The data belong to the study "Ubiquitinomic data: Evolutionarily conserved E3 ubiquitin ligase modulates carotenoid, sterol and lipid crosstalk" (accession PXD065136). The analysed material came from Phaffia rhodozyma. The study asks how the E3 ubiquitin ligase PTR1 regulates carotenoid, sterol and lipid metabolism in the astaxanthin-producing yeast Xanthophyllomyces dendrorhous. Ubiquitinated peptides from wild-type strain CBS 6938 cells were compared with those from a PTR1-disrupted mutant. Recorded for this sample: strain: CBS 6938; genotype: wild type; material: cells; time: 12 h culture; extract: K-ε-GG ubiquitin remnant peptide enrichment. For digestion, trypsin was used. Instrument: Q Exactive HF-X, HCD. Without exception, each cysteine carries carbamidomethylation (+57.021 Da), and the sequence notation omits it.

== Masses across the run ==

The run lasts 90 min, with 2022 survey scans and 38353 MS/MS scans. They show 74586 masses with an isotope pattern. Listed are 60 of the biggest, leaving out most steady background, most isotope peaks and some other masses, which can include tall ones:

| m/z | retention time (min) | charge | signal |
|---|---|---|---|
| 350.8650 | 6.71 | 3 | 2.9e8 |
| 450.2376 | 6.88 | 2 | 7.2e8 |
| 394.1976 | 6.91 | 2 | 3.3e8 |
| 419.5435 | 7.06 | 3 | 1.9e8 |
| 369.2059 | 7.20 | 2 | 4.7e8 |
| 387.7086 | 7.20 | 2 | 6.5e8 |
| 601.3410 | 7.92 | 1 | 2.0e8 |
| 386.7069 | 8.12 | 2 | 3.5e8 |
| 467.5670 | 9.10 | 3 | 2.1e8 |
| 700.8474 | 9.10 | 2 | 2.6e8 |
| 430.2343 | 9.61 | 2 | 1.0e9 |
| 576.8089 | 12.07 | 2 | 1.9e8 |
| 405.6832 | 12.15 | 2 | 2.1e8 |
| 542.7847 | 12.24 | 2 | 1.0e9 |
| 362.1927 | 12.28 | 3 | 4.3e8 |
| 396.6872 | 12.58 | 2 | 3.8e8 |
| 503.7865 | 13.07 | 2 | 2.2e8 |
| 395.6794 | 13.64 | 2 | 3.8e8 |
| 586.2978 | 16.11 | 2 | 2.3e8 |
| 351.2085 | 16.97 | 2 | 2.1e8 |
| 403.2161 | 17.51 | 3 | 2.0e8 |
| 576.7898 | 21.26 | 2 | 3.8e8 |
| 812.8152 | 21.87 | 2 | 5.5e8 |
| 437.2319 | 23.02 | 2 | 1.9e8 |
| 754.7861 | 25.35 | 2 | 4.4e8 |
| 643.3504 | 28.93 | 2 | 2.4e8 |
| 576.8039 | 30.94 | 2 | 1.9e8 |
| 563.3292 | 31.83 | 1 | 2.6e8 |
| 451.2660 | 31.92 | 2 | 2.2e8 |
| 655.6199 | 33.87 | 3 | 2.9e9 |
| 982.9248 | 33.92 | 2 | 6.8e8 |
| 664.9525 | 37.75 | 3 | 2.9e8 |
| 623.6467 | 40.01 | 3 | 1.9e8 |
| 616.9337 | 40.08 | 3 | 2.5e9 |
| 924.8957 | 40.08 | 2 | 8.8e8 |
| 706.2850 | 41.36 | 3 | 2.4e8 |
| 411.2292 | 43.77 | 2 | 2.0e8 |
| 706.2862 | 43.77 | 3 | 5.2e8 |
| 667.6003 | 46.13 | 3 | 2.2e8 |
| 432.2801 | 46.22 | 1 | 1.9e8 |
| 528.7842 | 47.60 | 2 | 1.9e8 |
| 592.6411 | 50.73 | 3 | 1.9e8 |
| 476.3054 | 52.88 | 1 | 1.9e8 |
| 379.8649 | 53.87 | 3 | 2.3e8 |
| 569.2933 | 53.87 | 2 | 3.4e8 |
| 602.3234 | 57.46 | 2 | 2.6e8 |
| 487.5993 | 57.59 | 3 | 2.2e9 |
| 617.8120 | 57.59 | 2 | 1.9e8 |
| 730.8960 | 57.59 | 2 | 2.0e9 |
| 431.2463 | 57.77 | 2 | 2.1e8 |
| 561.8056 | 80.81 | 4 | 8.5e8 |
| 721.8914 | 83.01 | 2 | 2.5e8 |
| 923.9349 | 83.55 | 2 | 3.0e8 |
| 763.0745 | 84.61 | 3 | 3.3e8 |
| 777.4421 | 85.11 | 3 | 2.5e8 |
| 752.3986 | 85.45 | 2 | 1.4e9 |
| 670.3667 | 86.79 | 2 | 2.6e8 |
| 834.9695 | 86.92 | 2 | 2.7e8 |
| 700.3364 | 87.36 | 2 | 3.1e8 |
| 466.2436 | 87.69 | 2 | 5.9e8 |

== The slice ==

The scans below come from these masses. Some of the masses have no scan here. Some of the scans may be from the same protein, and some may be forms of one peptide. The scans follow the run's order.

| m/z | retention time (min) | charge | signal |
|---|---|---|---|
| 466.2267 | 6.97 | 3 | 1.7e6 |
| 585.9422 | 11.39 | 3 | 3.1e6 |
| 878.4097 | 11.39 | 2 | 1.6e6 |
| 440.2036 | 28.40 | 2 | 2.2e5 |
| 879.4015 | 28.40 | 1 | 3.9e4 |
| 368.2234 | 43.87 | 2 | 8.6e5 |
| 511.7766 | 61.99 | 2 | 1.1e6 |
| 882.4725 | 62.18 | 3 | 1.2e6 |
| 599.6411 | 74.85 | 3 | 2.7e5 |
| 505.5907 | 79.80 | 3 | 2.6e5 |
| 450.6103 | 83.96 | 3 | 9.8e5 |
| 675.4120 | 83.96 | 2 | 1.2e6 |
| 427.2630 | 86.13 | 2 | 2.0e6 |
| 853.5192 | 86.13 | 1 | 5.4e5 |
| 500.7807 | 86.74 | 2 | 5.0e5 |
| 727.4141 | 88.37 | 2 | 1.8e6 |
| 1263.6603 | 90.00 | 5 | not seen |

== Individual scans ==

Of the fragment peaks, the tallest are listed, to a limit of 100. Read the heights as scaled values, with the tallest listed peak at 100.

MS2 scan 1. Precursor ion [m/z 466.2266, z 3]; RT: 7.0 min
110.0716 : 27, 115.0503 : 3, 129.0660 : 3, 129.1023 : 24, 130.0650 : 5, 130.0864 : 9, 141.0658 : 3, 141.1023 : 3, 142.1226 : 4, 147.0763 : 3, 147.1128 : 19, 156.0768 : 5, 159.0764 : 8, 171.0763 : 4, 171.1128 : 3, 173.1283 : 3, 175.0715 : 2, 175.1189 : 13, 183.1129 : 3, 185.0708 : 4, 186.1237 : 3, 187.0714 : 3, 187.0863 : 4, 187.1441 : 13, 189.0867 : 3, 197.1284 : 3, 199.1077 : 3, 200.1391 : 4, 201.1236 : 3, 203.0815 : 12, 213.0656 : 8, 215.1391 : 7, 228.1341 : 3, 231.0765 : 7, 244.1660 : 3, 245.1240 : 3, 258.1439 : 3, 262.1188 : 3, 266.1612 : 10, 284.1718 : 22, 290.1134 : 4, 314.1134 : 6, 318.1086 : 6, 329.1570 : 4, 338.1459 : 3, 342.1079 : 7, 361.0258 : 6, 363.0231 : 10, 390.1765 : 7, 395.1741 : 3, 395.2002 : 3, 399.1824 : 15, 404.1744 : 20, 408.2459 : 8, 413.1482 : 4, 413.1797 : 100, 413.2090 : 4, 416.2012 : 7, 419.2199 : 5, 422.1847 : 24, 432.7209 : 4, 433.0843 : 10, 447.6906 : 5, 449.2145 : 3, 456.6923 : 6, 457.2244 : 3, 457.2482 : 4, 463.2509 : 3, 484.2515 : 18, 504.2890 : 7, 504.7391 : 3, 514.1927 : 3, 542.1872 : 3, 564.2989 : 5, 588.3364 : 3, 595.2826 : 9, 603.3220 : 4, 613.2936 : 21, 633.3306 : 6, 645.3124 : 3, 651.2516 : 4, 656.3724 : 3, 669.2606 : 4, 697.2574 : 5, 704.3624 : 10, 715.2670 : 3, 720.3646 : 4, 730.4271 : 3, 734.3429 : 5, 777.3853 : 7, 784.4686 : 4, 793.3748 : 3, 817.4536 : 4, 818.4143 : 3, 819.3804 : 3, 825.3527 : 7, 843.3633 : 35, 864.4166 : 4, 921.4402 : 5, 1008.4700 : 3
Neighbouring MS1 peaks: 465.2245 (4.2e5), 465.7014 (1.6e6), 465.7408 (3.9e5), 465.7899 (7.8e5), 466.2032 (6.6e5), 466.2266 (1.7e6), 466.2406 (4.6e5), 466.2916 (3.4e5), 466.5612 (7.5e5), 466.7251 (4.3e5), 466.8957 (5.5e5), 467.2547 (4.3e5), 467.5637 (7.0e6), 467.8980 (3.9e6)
Candidate: LTSSSGSGSESK[GG]R, probability 0.90
Source protein: Uncharacterized conserved protein (A0A0F7SU49, Phaffia rhodozyma)
Fragment ions: 175.1189 = y(1); 187.1441 = a(2); 197.1284 = b(2)-H2O; 215.1391 = b(2); 504.2890 = y(3); 504.7391 = y(9)++; 633.3306 = y(4); 720.3646 = y(5); 777.3853 = y(6); 864.4166 = y(7); 921.4402 = y(8); 1008.4700 = y(9)

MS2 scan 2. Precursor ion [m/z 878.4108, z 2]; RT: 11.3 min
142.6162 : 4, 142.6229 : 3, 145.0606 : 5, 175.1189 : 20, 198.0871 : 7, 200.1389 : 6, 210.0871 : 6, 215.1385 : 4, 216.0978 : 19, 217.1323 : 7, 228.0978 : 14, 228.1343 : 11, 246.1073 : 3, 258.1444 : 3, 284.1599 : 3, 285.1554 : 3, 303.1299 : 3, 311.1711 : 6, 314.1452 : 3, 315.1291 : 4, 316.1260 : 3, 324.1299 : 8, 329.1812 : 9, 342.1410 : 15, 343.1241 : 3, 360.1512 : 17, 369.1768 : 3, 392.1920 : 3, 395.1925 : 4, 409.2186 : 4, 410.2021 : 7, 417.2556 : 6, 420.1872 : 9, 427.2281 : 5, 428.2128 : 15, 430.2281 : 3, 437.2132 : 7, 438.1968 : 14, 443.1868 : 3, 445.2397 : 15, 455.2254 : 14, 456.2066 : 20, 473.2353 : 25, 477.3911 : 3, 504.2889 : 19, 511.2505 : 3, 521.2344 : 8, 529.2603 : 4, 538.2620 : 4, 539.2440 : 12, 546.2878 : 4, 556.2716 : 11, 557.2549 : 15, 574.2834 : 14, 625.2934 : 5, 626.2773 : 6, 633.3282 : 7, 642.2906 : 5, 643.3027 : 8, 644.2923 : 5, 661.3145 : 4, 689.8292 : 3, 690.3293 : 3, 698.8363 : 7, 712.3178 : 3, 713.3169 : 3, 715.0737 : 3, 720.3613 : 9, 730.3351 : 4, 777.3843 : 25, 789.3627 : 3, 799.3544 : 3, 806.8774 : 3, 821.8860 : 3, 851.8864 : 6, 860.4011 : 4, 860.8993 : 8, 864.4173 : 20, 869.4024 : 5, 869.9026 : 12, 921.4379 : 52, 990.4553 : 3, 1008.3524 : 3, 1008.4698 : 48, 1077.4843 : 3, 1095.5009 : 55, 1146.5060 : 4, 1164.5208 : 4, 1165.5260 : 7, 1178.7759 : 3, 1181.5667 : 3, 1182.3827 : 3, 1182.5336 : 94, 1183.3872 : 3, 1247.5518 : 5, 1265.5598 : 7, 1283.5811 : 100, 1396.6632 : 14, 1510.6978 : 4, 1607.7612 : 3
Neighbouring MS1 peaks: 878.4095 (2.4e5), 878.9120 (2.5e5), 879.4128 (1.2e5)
Compared with scan 1, the neutral mass is about 359.15 Da heavier. Recurring here: scan 1's y(1), y(3), y(4), y(5), y(6), y(7), y(8) and y(9). Moved by the same mass: scan 1's b(2) to 574.2834 (b(6) here).
Candidate: GSTNLTSSSGSGSESK[GG]R, probability 0.99
Source protein: Uncharacterized conserved protein (A0A0F7SU49, Phaffia rhodozyma)
Fragment ions: 145.0606 = b(2); 175.1189 = y(1); 198.0871 = internal TN-H2O; 200.1389 = internal NL-CO; 215.1385 = internal LT; 216.0978 = internal TN; 228.0978 = b(3)-H2O; 228.1343 = internal NL; 246.1073 = b(3); 303.1299 = internal STN; 311.1711 = internal TNL-H2O; 329.1812 = internal TNL; 342.1410 = b(4)-H2O; 343.1241 = b(4)-NH3; 360.1512 = b(4); 417.2556 = y(2); 430.2281 = internal TNLT; 445.2397 = a(5); 455.2254 = b(5)-H2O; 456.2066 = b(5)-NH3; 473.2353 = b(5); 504.2889 = y(3); 539.2440 = y(10)-H2O++; 546.2878 = a(6); 556.2716 = b(6)-H2O; 557.2549 = b(6)-NH3; 574.2834 = b(6); 633.3282 = y(4); 642.2906 = y(12)++; 643.3027 = b(7)-H2O; 644.2923 = b(7)-NH3; 661.3145 = b(7); 689.8292 = y(13)-H2O++; 690.3293 = y(13)-NH3++; 698.8363 = y(13)++; 720.3613 = y(5); 730.3351 = b(8)-H2O; 777.3843 = y(6); 864.4173 = y(7); 869.4024 = prec-H2O++; 869.9026 = prec-NH3++; 921.4379 = y(8); 990.4553 = y(9)-H2O; 1008.4698 = y(9); 1077.4843 = y(10)-H2O; 1095.5009 = y(10); 1164.5208 = y(11)-H2O; 1182.5336 = y(11); 1265.5598 = y(12)-H2O; 1283.5811 = y(12); 1396.6632 = y(13); 1510.6978 = y(14)

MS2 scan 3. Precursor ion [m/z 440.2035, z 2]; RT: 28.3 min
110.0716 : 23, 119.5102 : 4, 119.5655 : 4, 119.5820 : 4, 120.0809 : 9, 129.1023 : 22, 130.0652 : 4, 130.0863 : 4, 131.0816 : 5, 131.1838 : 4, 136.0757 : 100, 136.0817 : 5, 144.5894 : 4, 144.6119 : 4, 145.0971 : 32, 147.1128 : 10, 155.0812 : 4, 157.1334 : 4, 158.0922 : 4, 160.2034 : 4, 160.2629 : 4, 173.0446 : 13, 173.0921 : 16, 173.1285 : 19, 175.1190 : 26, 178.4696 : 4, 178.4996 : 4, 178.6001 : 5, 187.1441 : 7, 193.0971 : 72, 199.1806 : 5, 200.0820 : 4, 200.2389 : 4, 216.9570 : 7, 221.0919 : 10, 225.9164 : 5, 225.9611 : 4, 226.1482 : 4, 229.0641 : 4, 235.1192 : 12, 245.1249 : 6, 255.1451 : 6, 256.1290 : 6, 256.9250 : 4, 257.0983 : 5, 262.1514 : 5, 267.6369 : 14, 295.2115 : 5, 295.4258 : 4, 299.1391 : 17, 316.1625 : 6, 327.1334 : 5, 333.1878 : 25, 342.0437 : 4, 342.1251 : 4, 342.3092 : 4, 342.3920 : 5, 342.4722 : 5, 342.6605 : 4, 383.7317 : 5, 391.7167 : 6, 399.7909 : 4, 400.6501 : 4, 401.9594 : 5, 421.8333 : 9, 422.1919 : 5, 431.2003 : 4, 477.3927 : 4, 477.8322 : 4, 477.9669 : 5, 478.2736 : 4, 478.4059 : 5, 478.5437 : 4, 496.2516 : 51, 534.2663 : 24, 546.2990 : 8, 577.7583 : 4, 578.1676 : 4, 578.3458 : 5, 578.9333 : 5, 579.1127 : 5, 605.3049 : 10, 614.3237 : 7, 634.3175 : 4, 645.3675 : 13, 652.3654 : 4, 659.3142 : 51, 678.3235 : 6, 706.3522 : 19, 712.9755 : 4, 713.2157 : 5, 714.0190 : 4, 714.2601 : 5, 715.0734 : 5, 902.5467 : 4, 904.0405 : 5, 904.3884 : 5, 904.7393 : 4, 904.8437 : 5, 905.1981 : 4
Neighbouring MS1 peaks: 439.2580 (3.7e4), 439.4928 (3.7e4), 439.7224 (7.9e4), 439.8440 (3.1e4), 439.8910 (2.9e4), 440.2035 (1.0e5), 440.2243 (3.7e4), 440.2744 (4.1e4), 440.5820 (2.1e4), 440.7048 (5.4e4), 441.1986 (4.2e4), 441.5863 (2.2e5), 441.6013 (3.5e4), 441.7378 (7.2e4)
Candidate: GYYYASR, probability 0.99
Source protein: Conserved oligomeric Golgi complex subunit 7 (A0A0F7SV81, Phaffia rhodozyma)
Fragment ions: 136.0757 = Y immonium; 158.0922 = y(1)-NH3; 175.1190 = y(1); 193.0971 = a(2); 221.0919 = b(2); 245.1249 = y(2)-NH3; 262.1514 = y(2); 316.1625 = y(3)-NH3; 333.1878 = y(3); 431.2003 = prec-H2O++; 496.2516 = y(4); 659.3142 = y(5)

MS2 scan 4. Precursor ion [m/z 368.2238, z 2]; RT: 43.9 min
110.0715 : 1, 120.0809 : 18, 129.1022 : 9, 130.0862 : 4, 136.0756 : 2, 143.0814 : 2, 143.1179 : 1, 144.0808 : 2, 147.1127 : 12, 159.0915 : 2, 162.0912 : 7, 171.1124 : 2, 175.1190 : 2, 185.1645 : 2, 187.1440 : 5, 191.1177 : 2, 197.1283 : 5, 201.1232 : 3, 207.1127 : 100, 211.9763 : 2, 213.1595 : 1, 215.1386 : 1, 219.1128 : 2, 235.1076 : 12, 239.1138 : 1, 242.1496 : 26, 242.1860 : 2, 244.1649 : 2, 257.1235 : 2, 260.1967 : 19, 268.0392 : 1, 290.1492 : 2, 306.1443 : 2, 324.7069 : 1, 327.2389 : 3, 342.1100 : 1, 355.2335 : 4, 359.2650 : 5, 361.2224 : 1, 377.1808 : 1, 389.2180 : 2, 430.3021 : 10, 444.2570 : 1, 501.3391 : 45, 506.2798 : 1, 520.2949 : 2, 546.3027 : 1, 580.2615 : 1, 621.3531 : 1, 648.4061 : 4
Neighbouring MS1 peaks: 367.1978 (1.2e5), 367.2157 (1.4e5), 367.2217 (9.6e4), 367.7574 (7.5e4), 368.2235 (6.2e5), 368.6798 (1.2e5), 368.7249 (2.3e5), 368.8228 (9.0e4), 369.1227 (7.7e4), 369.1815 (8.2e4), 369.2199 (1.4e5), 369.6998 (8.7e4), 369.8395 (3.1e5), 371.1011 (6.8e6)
Candidate: SFAAVIK, probability 0.80 or SFAAVLK, probability 0.15
Source protein: Squalene synthase (A0A0F7SE98, Phaffia rhodozyma)
Fragment ions for the leading candidate: 120.0809 = F immonium; 129.1022 = y(1)-H2O; 130.0862 = y(1)-NH3; 143.0814 = internal AA; 143.1179 = internal AV-CO; 147.1127 = y(1); 171.1124 = internal AV; 185.1645 = internal VI-CO; 191.1177 = internal FA-CO; 207.1127 = a(2); 213.1595 = internal VI; 219.1128 = internal FA; 235.1076 = b(2); 242.1496 = internal AAV; 242.1860 = y(2)-H2O; 260.1967 = y(2); 290.1492 = internal FAA; 306.1443 = b(3); 324.7069 = y(6)++; 355.2335 = internal AAVI; 359.2650 = y(3); 377.1808 = b(4); 389.2180 = internal FAAV; 430.3021 = y(4); 501.3391 = y(5); 648.4061 = y(6)

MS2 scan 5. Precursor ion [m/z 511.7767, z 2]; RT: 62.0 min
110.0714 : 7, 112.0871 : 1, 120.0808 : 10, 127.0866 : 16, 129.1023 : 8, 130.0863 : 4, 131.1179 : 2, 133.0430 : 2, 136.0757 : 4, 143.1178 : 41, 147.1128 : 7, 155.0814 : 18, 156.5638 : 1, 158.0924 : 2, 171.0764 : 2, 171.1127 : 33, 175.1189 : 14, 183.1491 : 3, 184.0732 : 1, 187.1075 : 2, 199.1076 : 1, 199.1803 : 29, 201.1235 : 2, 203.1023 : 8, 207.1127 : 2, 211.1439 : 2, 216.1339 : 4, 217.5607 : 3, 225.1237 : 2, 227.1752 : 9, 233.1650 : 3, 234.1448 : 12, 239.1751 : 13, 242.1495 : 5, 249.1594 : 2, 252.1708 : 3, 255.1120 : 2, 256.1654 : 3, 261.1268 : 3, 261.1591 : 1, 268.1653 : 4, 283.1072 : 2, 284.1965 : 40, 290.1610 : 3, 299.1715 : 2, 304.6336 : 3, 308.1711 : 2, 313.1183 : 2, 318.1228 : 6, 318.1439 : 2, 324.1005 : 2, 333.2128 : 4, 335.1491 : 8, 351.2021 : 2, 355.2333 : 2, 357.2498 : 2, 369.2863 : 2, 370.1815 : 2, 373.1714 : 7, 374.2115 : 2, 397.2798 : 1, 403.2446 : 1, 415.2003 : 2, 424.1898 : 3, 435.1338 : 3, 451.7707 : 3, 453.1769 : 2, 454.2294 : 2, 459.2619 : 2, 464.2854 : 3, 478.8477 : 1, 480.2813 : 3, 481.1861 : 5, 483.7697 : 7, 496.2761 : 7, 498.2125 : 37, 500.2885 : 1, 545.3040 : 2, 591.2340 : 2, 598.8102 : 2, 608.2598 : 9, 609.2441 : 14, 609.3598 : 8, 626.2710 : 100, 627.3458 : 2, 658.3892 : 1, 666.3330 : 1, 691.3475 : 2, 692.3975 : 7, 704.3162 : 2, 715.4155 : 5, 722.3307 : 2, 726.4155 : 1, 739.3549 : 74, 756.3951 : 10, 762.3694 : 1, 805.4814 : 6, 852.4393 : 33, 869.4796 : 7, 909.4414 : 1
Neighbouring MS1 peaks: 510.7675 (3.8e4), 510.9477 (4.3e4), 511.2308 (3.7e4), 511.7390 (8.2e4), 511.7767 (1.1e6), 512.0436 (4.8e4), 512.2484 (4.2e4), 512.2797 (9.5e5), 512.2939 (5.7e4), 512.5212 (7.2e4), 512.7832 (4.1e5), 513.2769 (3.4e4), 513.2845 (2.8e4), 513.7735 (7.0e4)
Candidate: GLLIQYCR, probability 0.99
Source protein: Hsp90 chaperone protein kinase-targeting subunit (A0A0F7SUU7, Phaffia rhodozyma)
Fragment ions: 112.0871 = R-NH3 immonium; 133.0430 = C(cam) immonium; 136.0757 = Y immonium; 143.1178 = a(2); 158.0924 = y(1)-NH3; 171.1127 = b(2); 175.1189 = y(1); 199.1803 = internal LL-CO; 227.1752 = internal LL; 242.1495 = internal IQ; 284.1965 = b(3); 318.1228 = y(2)-NH3; 324.1005 = internal YC; 335.1491 = y(2); 355.2333 = internal LIQ; 369.2863 = a(4); 370.1815 = y(5)++; 397.2798 = b(4); 481.1861 = y(3)-NH3; 498.2125 = y(3); 608.2598 = y(4)-H2O; 609.2441 = y(4)-NH3; 626.2710 = y(4); 722.3307 = y(5)-NH3; 739.3549 = y(5); 852.4393 = y(6)
Likely interfering peptide: GPLM[Oxidation]LYVSK/2 at m/z 512.28, with 147.1128 = y(1); 155.0814 = b(2); 234.1448 = y(2); 268.1653 = b(3); 333.2128 = y(3); 415.2003 = b(4); 496.2761 = y(4); 609.3598 = y(5); 691.3475 = b(6); 756.3951 = y(6); 869.4796 = y(7)

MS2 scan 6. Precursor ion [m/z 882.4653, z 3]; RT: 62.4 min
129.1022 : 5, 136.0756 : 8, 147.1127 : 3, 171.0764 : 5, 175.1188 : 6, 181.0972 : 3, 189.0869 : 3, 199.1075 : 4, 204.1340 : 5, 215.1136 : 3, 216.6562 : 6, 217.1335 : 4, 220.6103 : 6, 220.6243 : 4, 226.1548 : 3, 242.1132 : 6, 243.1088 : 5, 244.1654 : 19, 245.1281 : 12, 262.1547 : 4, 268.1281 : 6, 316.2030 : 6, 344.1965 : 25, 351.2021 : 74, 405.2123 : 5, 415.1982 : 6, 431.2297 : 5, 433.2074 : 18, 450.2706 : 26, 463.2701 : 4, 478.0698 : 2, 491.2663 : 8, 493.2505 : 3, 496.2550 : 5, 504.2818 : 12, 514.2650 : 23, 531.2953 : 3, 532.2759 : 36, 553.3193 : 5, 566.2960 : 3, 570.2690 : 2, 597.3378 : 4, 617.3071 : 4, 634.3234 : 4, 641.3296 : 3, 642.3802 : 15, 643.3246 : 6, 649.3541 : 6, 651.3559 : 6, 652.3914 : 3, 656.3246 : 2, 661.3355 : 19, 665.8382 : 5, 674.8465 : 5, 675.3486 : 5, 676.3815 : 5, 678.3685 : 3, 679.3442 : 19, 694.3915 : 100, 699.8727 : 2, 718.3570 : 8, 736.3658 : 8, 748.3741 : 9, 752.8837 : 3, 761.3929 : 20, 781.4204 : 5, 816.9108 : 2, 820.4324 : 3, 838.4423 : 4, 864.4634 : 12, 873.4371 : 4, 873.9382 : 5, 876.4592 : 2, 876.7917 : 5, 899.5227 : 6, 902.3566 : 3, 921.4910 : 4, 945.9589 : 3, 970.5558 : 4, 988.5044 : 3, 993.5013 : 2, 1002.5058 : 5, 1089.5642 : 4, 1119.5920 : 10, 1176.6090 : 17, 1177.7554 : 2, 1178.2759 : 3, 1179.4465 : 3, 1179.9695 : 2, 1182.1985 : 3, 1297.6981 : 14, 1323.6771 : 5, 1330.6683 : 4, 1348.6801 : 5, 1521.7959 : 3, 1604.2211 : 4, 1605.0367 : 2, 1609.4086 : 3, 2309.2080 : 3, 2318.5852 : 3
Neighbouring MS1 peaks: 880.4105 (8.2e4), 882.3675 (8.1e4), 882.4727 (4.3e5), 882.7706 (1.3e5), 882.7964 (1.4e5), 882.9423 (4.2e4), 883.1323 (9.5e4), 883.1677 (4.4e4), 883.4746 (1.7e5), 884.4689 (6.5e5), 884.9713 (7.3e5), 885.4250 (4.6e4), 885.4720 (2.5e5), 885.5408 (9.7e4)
Candidate: TSAPSHSKPSGPLTPTEASGIPTSIPK, probability 0.90
Source protein: non-specific serine/threonine protein kinase (A0A0F7SGY1, Phaffia rhodozyma)
Fragment ions: 129.1022 = y(1)-H2O; 147.1127 = y(1); 171.0764 = b(2)-H2O; 189.0869 = b(2); 226.1548 = y(2)-H2O; 242.1132 = b(3)-H2O; 244.1654 = y(2); 642.3802 = y(6); 649.3541 = y(13)++; 665.8382 = b(14)-H2O++; 674.8465 = b(14)++; 675.3486 = b(14)++ isotope; 699.8727 = y(14)++; 873.9382 = b(18)++; 876.4592 = prec-H2O+++; 876.7917 = prec-NH3+++; 899.5227 = y(9); 945.9589 = b(20)++; 970.5558 = y(10); 993.5013 = b(21)-H2O++; 1002.5058 = b(21)++; 1297.6981 = y(13); 1330.6683 = b(14)-H2O; 1348.6801 = b(14)

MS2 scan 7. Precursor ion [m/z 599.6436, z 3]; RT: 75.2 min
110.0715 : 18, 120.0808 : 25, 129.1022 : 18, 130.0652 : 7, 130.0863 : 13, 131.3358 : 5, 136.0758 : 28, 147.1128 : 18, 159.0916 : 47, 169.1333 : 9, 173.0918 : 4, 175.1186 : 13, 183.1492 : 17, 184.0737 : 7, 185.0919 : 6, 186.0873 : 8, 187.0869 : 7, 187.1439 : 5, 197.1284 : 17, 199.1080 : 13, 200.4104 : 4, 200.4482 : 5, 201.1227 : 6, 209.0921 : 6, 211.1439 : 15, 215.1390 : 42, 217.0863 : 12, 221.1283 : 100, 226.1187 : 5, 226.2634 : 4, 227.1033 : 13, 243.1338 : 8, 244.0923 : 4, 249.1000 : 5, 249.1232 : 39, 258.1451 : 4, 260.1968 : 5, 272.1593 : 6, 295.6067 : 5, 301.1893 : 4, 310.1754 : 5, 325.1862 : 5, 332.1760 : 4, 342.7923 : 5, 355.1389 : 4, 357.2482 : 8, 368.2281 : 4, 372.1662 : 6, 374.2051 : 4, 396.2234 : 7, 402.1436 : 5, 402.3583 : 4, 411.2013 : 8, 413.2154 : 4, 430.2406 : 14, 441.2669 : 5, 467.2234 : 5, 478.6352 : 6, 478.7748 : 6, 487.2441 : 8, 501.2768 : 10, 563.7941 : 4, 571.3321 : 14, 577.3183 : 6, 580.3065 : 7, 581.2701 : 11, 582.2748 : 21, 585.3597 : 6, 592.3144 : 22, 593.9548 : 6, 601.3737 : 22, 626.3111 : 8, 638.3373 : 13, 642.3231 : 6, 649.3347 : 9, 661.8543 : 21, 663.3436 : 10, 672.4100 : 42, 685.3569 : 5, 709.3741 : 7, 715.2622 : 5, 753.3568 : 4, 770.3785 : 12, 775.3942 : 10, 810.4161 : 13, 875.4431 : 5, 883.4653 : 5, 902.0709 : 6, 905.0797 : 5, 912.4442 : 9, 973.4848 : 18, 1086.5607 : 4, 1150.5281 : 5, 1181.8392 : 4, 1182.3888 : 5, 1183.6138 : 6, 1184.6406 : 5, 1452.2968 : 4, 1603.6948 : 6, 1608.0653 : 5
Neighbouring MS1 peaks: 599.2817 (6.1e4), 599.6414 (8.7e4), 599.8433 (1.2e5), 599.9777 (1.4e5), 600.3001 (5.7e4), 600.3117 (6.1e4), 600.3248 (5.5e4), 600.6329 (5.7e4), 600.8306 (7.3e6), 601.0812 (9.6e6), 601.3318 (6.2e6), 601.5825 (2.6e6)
Candidate: EIWANPIYTAHAPGTR, probability 0.99
Source protein: Squalene synthase (A0A0F7SE98, Phaffia rhodozyma)
Fragment ions: 110.0715 = H immonium; 136.0758 = Y immonium; 159.0916 = W immonium; 175.1186 = y(1); 215.1390 = a(2); 226.1187 = internal APG; 243.1338 = b(2); 325.1862 = internal NPI; 372.1662 = internal WAN; 374.2051 = internal PIY; 396.2234 = internal ANPI; 411.2013 = b(3)-H2O; 413.2154 = y(4)-NH3; 430.2406 = y(4); 487.2441 = y(9)++; 501.2768 = y(5); 592.3144 = y(11)++; 638.3373 = y(6); 649.3347 = y(12)++; 709.3741 = y(7); 810.4161 = y(8); 973.4848 = y(9); 1086.5607 = y(10); 1183.6138 = y(11)

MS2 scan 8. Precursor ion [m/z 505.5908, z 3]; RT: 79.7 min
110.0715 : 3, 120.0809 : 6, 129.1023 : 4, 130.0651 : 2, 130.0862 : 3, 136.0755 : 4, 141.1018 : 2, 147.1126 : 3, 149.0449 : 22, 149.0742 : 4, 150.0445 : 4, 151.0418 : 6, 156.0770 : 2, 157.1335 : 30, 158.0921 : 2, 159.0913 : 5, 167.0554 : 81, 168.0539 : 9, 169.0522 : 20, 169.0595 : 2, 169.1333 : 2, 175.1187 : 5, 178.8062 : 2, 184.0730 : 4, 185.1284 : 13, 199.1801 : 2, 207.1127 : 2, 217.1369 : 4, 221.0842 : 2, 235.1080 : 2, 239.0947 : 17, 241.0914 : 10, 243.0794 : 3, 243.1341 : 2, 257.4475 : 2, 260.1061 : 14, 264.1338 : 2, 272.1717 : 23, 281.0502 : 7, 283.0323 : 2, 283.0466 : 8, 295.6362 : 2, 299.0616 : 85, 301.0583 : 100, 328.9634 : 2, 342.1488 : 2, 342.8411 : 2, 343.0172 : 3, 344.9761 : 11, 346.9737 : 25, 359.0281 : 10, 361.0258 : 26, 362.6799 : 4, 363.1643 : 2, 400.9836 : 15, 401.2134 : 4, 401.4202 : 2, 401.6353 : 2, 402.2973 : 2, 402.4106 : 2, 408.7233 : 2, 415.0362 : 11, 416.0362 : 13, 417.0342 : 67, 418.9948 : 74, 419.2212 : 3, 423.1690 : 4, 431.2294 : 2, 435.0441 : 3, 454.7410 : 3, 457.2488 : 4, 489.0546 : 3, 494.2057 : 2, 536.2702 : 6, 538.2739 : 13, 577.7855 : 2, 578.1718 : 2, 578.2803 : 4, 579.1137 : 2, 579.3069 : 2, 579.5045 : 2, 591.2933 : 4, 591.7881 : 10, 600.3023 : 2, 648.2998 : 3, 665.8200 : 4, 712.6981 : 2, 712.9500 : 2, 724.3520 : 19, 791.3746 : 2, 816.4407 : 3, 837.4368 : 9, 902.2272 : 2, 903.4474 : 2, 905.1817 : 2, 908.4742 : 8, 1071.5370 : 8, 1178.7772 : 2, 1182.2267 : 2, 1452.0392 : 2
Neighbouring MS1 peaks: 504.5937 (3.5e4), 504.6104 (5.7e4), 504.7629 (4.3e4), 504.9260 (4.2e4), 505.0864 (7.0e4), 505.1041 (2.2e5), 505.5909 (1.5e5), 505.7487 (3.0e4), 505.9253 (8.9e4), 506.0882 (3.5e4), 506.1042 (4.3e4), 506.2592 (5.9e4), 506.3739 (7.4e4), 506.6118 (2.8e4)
Candidate: ALMQYAIWHEPR, probability 0.99
Source protein: Squalene synthase (A0A0F7SE98, Phaffia rhodozyma)
Fragment ions: 110.0715 = H immonium; 136.0755 = Y immonium; 157.1335 = a(2); 158.0921 = y(1)-NH3; 159.0913 = W immonium; 175.1187 = y(1); 185.1284 = b(2); 272.1717 = y(2); 362.6799 = y(5)++; 401.2134 = y(3); 419.2212 = y(6)++; 454.7410 = y(7)++; 536.2702 = y(8)++; 538.2739 = y(4); 591.2933 = y(9)-H2O++; 591.7881 = y(9)-NH3++; 600.3023 = y(9)++; 665.8200 = y(10)++; 724.3520 = y(5); 837.4368 = y(6); 908.4742 = y(7); 1071.5370 = y(8)

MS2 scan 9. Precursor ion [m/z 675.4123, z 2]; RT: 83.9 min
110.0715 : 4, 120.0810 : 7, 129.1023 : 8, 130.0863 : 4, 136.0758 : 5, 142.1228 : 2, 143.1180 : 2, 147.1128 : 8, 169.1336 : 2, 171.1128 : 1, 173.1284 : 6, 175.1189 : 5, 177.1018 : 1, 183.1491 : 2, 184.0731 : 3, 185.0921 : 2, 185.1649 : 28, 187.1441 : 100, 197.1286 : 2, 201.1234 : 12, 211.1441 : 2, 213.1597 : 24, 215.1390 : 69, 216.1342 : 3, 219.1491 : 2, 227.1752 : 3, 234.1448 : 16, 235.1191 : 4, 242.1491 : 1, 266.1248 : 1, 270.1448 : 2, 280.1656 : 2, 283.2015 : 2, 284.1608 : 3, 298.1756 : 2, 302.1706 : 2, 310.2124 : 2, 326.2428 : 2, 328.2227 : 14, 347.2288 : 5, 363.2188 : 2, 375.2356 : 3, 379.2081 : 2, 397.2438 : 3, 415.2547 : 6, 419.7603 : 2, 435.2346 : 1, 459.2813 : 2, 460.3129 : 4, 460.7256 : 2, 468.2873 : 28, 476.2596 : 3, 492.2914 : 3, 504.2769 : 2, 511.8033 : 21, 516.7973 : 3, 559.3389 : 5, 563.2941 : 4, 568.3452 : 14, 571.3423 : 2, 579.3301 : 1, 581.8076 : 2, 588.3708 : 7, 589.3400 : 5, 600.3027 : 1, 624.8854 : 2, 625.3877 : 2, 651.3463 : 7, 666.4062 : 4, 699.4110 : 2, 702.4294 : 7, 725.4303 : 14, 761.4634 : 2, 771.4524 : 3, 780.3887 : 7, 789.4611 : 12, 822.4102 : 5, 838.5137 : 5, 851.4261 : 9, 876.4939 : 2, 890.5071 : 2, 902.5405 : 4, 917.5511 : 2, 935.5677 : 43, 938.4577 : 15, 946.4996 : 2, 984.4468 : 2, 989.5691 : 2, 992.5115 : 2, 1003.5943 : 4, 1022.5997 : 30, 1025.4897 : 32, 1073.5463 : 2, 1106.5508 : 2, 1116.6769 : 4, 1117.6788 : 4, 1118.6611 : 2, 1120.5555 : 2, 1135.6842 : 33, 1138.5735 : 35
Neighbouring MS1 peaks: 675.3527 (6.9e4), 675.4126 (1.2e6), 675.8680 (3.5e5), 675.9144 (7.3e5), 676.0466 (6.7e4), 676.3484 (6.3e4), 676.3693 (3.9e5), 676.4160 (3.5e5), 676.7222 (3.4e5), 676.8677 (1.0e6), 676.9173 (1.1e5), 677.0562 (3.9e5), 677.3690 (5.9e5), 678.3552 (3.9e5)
Candidate: TILSPLHQLLSK, probability 0.99
Source protein: Conserved oligomeric Golgi complex subunit 7 (A0A0F7SV81, Phaffia rhodozyma)
Fragment ions: 110.0715 = H immonium; 129.1023 = y(1)-H2O; 130.0863 = y(1)-NH3; 147.1128 = y(1); 173.1284 = internal LS-CO; 183.1491 = internal PL-CO; 185.0921 = internal SP; 187.1441 = a(2); 197.1286 = b(2)-H2O; 201.1234 = internal LS; 211.1441 = internal PL; 215.1390 = b(2); 216.1342 = y(2)-H2O; 227.1752 = internal IL; 234.1448 = y(2); 242.1491 = internal QL; 266.1248 = internal HQ; 280.1656 = internal LSP-H2O; 298.1756 = internal LSP; 310.2124 = b(3)-H2O; 328.2227 = b(3); 347.2288 = y(3); 363.2188 = y(6)++; 379.2081 = internal LHQ; 397.2438 = b(4)-H2O; 415.2547 = b(4); 419.7603 = y(7)++; 435.2346 = internal SPLH; 459.2813 = y(8)-H2O++; 460.3129 = y(4); 468.2873 = y(8)++; 476.2596 = internal PLHQ; 492.2914 = internal LHQL; 511.8033 = y(9)++; 559.3389 = y(10)-H2O++; 568.3452 = y(10)++; 571.3423 = y(5)-NH3; 588.3708 = y(5); 624.8854 = y(11)++; 625.3877 = b(6); 666.4062 = prec-H2O++; 702.4294 = internal PLHQLL; 725.4303 = y(6); 838.5137 = y(7); 890.5071 = b(8); 917.5511 = y(8)-H2O; 935.5677 = y(8); 1003.5943 = b(9); 1022.5997 = y(9); 1116.6769 = b(10); 1117.6788 = y(10)-H2O; 1118.6611 = y(10)-NH3; 1135.6842 = y(10)

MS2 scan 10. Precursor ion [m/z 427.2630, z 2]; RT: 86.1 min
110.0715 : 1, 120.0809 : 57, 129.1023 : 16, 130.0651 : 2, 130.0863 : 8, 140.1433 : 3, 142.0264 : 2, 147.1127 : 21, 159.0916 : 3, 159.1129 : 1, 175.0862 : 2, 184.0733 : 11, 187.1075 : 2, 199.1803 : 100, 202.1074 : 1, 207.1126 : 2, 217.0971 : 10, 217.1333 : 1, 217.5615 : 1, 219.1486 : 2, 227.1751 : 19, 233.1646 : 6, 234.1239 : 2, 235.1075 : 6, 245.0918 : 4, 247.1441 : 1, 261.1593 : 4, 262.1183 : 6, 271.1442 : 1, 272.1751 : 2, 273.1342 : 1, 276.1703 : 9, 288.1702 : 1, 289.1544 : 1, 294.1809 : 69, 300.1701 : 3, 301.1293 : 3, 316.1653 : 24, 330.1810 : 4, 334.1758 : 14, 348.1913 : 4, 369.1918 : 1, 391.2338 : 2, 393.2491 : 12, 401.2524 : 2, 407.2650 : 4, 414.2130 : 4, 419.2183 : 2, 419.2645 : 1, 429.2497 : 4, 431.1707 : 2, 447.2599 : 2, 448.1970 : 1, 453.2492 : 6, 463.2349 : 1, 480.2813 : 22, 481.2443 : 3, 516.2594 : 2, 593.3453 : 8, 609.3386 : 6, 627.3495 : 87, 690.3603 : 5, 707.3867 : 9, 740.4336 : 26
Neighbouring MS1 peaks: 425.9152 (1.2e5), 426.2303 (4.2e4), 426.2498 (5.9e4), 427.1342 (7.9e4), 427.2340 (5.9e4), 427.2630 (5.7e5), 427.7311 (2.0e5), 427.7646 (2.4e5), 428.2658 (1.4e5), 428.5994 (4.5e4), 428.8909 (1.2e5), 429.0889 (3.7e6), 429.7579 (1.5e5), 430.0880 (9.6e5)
Candidate: LLFSVFK, probability 0.99
Source protein: U6 snrna-associated sm-like protein lsm2 (A0A0F7SJU2, Phaffia rhodozyma)
Fragment ions: 120.0809 = F immonium; 129.1023 = y(1)-H2O; 130.0863 = y(1)-NH3; 147.1127 = y(1); 159.1129 = internal SV-CO; 187.1075 = internal SV; 199.1803 = a(2); 207.1126 = internal FS-CO; 217.0971 = internal FS-H2O; 219.1486 = internal VF-CO; 227.1751 = b(2); 233.1646 = internal LF-CO; 235.1075 = internal FS; 247.1441 = internal VF; 261.1593 = internal LF; 276.1703 = y(2)-H2O; 294.1809 = y(2); 316.1653 = internal FSV-H2O; 330.1810 = internal LFS-H2O; 334.1758 = internal FSV; 348.1913 = internal LFS; 393.2491 = y(3); 447.2599 = internal LFSV; 480.2813 = y(4); 481.2443 = internal FSVF; 609.3386 = y(5)-H2O; 627.3495 = y(5); 740.4336 = y(6)

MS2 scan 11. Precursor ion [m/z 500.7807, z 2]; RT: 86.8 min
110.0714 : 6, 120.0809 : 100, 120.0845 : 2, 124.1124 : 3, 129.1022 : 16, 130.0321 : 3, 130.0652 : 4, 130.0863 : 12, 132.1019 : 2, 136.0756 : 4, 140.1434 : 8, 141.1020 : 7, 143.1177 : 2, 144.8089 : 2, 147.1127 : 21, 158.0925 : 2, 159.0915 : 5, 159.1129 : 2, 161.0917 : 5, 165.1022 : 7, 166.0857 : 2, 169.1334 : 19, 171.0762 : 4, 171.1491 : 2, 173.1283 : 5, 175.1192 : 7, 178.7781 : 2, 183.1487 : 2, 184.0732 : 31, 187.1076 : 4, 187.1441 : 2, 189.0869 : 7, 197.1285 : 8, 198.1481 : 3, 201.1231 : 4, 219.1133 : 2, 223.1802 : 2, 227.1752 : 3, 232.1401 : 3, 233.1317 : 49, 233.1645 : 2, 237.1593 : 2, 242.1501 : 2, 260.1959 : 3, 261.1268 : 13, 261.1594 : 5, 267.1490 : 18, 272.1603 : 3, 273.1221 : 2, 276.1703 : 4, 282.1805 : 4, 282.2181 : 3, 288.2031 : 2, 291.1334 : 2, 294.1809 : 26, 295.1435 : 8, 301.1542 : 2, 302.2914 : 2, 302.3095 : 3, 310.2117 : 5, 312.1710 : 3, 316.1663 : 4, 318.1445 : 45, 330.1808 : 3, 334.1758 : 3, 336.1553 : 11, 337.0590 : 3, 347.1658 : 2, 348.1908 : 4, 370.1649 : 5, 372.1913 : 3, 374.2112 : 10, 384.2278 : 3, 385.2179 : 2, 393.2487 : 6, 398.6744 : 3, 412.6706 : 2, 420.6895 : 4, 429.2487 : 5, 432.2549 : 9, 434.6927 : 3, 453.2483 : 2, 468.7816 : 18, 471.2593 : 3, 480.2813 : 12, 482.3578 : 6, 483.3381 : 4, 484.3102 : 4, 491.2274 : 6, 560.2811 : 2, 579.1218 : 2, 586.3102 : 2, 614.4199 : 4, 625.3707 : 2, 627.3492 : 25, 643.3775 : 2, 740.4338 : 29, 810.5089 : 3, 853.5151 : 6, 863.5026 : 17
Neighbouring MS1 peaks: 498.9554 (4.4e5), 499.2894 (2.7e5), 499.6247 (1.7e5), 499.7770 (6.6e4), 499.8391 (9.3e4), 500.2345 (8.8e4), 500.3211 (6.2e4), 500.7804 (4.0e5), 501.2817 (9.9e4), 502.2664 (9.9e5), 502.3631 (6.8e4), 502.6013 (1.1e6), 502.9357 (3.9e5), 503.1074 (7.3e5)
Relative to scan 10, this peptide measures about 147.04 Da heavier. Shared peaks include scan 10's y(1), y(2), y(3), y(4), y(5) and y(6). Moved by the same mass: scan 10's b(2) to 374.2112 (b(3) here).
Candidate: M[Oxidation]LLFSVFK, probability 0.99
Source protein: U6 snrna-associated sm-like protein lsm2 (A0A0F7SJU2, Phaffia rhodozyma)
Fragment ions: 120.0809 = F immonium; 129.1022 = y(1)-H2O; 130.0863 = y(1)-NH3; 147.1127 = y(1); 159.1129 = internal SV-CO; 187.1076 = internal SV; 197.1285 = b(2)-CH4SO; 227.1752 = internal LL; 233.1317 = a(2); 233.1645 = internal LF-CO; 261.1268 = b(2); 261.1594 = internal LF; 276.1703 = y(2)-H2O; 294.1809 = y(2); 310.2117 = b(3)-CH4SO; 316.1663 = internal FSV-H2O; 330.1808 = internal LFS-H2O; 334.1758 = internal FSV; 348.1908 = internal LFS; 374.2112 = b(3); 393.2487 = y(3); 468.7816 = prec-CH4SO++; 480.2813 = y(4); 627.3492 = y(5); 643.3775 = b(6)-CH4SO; 740.4338 = y(6); 853.5151 = y(7)

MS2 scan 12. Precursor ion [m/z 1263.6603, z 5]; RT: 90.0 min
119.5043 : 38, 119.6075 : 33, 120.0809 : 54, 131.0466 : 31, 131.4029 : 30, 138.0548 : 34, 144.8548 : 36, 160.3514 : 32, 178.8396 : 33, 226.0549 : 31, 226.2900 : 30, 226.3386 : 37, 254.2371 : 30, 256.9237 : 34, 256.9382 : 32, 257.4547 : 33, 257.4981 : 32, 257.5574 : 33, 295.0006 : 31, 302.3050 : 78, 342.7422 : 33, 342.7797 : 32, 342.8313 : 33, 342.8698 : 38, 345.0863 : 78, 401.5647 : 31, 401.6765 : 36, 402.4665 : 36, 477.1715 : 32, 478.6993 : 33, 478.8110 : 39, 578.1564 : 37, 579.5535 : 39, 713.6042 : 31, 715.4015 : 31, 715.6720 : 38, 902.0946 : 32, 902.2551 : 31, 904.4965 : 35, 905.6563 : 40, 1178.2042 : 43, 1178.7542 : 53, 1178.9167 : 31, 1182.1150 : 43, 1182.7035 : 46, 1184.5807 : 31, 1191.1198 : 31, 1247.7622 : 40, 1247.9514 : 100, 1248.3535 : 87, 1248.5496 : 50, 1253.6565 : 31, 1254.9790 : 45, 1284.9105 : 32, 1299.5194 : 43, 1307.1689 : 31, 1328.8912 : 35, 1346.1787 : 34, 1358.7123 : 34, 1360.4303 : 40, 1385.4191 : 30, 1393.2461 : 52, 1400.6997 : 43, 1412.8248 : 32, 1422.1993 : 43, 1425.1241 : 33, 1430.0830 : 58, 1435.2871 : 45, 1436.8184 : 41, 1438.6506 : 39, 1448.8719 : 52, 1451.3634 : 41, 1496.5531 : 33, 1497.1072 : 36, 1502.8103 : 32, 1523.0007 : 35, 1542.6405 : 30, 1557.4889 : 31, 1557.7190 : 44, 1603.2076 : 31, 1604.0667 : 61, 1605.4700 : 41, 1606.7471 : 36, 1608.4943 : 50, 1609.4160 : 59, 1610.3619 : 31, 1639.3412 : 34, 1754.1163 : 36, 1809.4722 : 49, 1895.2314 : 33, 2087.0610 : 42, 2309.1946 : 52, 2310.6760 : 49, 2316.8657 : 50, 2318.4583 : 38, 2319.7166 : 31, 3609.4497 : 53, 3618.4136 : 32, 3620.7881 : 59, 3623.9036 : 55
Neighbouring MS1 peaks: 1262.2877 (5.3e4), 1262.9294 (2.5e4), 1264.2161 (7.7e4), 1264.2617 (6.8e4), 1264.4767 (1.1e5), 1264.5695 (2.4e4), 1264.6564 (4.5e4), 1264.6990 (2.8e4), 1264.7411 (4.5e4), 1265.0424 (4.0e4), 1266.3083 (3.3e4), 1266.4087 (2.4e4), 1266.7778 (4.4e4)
Candidate: no peptide assigned

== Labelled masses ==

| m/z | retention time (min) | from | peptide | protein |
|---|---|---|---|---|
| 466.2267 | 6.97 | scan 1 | LTSSSGSGSESK[GG]R | Uncharacterized conserved protein (A0A0F7SU49) |
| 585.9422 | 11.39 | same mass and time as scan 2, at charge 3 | GSTNLTSSSGSGSESK[GG]R | Uncharacterized conserved protein (A0A0F7SU49) |
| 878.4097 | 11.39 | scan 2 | GSTNLTSSSGSGSESK[GG]R | Uncharacterized conserved protein (A0A0F7SU49) |
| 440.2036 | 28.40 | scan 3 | GYYYASR | Conserved oligomeric Golgi complex subunit 7 (A0A0F7SV81) |
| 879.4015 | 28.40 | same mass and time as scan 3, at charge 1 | GYYYASR | Conserved oligomeric Golgi complex subunit 7 (A0A0F7SV81) |
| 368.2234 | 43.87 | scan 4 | SFAAVIK (I or L uncertain) | Squalene synthase (A0A0F7SE98) |
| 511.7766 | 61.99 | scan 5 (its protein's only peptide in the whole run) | GLLIQYCR | Hsp90 chaperone protein kinase-targeting subunit (A0A0F7SUU7) (rests on one peptide) |
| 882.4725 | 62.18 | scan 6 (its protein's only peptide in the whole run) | TSAPSHSKPSGPLTPTEASGIPTSIPK | non-specific serine/threonine protein kinase (A0A0F7SGY1) (rests on one peptide) |
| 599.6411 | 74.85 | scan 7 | EIWANPIYTAHAPGTR | Squalene synthase (A0A0F7SE98) |
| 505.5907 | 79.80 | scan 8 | ALMQYAIWHEPR | Squalene synthase (A0A0F7SE98) |
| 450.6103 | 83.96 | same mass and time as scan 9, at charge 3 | TILSPLHQLLSK | Conserved oligomeric Golgi complex subunit 7 (A0A0F7SV81) |
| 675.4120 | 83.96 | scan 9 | TILSPLHQLLSK | Conserved oligomeric Golgi complex subunit 7 (A0A0F7SV81) |
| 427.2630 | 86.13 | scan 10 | LLFSVFK | U6 snrna-associated sm-like protein lsm2 (A0A0F7SJU2) |
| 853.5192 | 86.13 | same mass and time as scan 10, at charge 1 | LLFSVFK | U6 snrna-associated sm-like protein lsm2 (A0A0F7SJU2) |
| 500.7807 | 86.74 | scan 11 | M[Oxidation]LLFSVFK | U6 snrna-associated sm-like protein lsm2 (A0A0F7SJU2) |
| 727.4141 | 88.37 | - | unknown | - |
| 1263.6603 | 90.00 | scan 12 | unknown | - |

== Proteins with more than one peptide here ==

- Scans 1 and 2: 2 peptides of Uncharacterized conserved protein (A0A0F7SU49, Phaffia rhodozyma). These scans cover residues 581-597 of its 608 residues.
- Scans 3 and 9: 2 peptides of Conserved oligomeric Golgi complex subunit 7 (A0A0F7SV81, Phaffia rhodozyma). These scans cover residues 319-325 and 884-895 of its 1177 residues.
- Scans 4, 7 and 8: 3 peptides of Squalene synthase (A0A0F7SE98, Phaffia rhodozyma). These scans cover residues 19-30, 62-68 and 253-268 of its 511 residues.
- Scans 10 and 11: 2 peptides of U6 snrna-associated sm-like protein lsm2 (A0A0F7SJU2, Phaffia rhodozyma). These scans cover residues 1-8 of its 120 residues.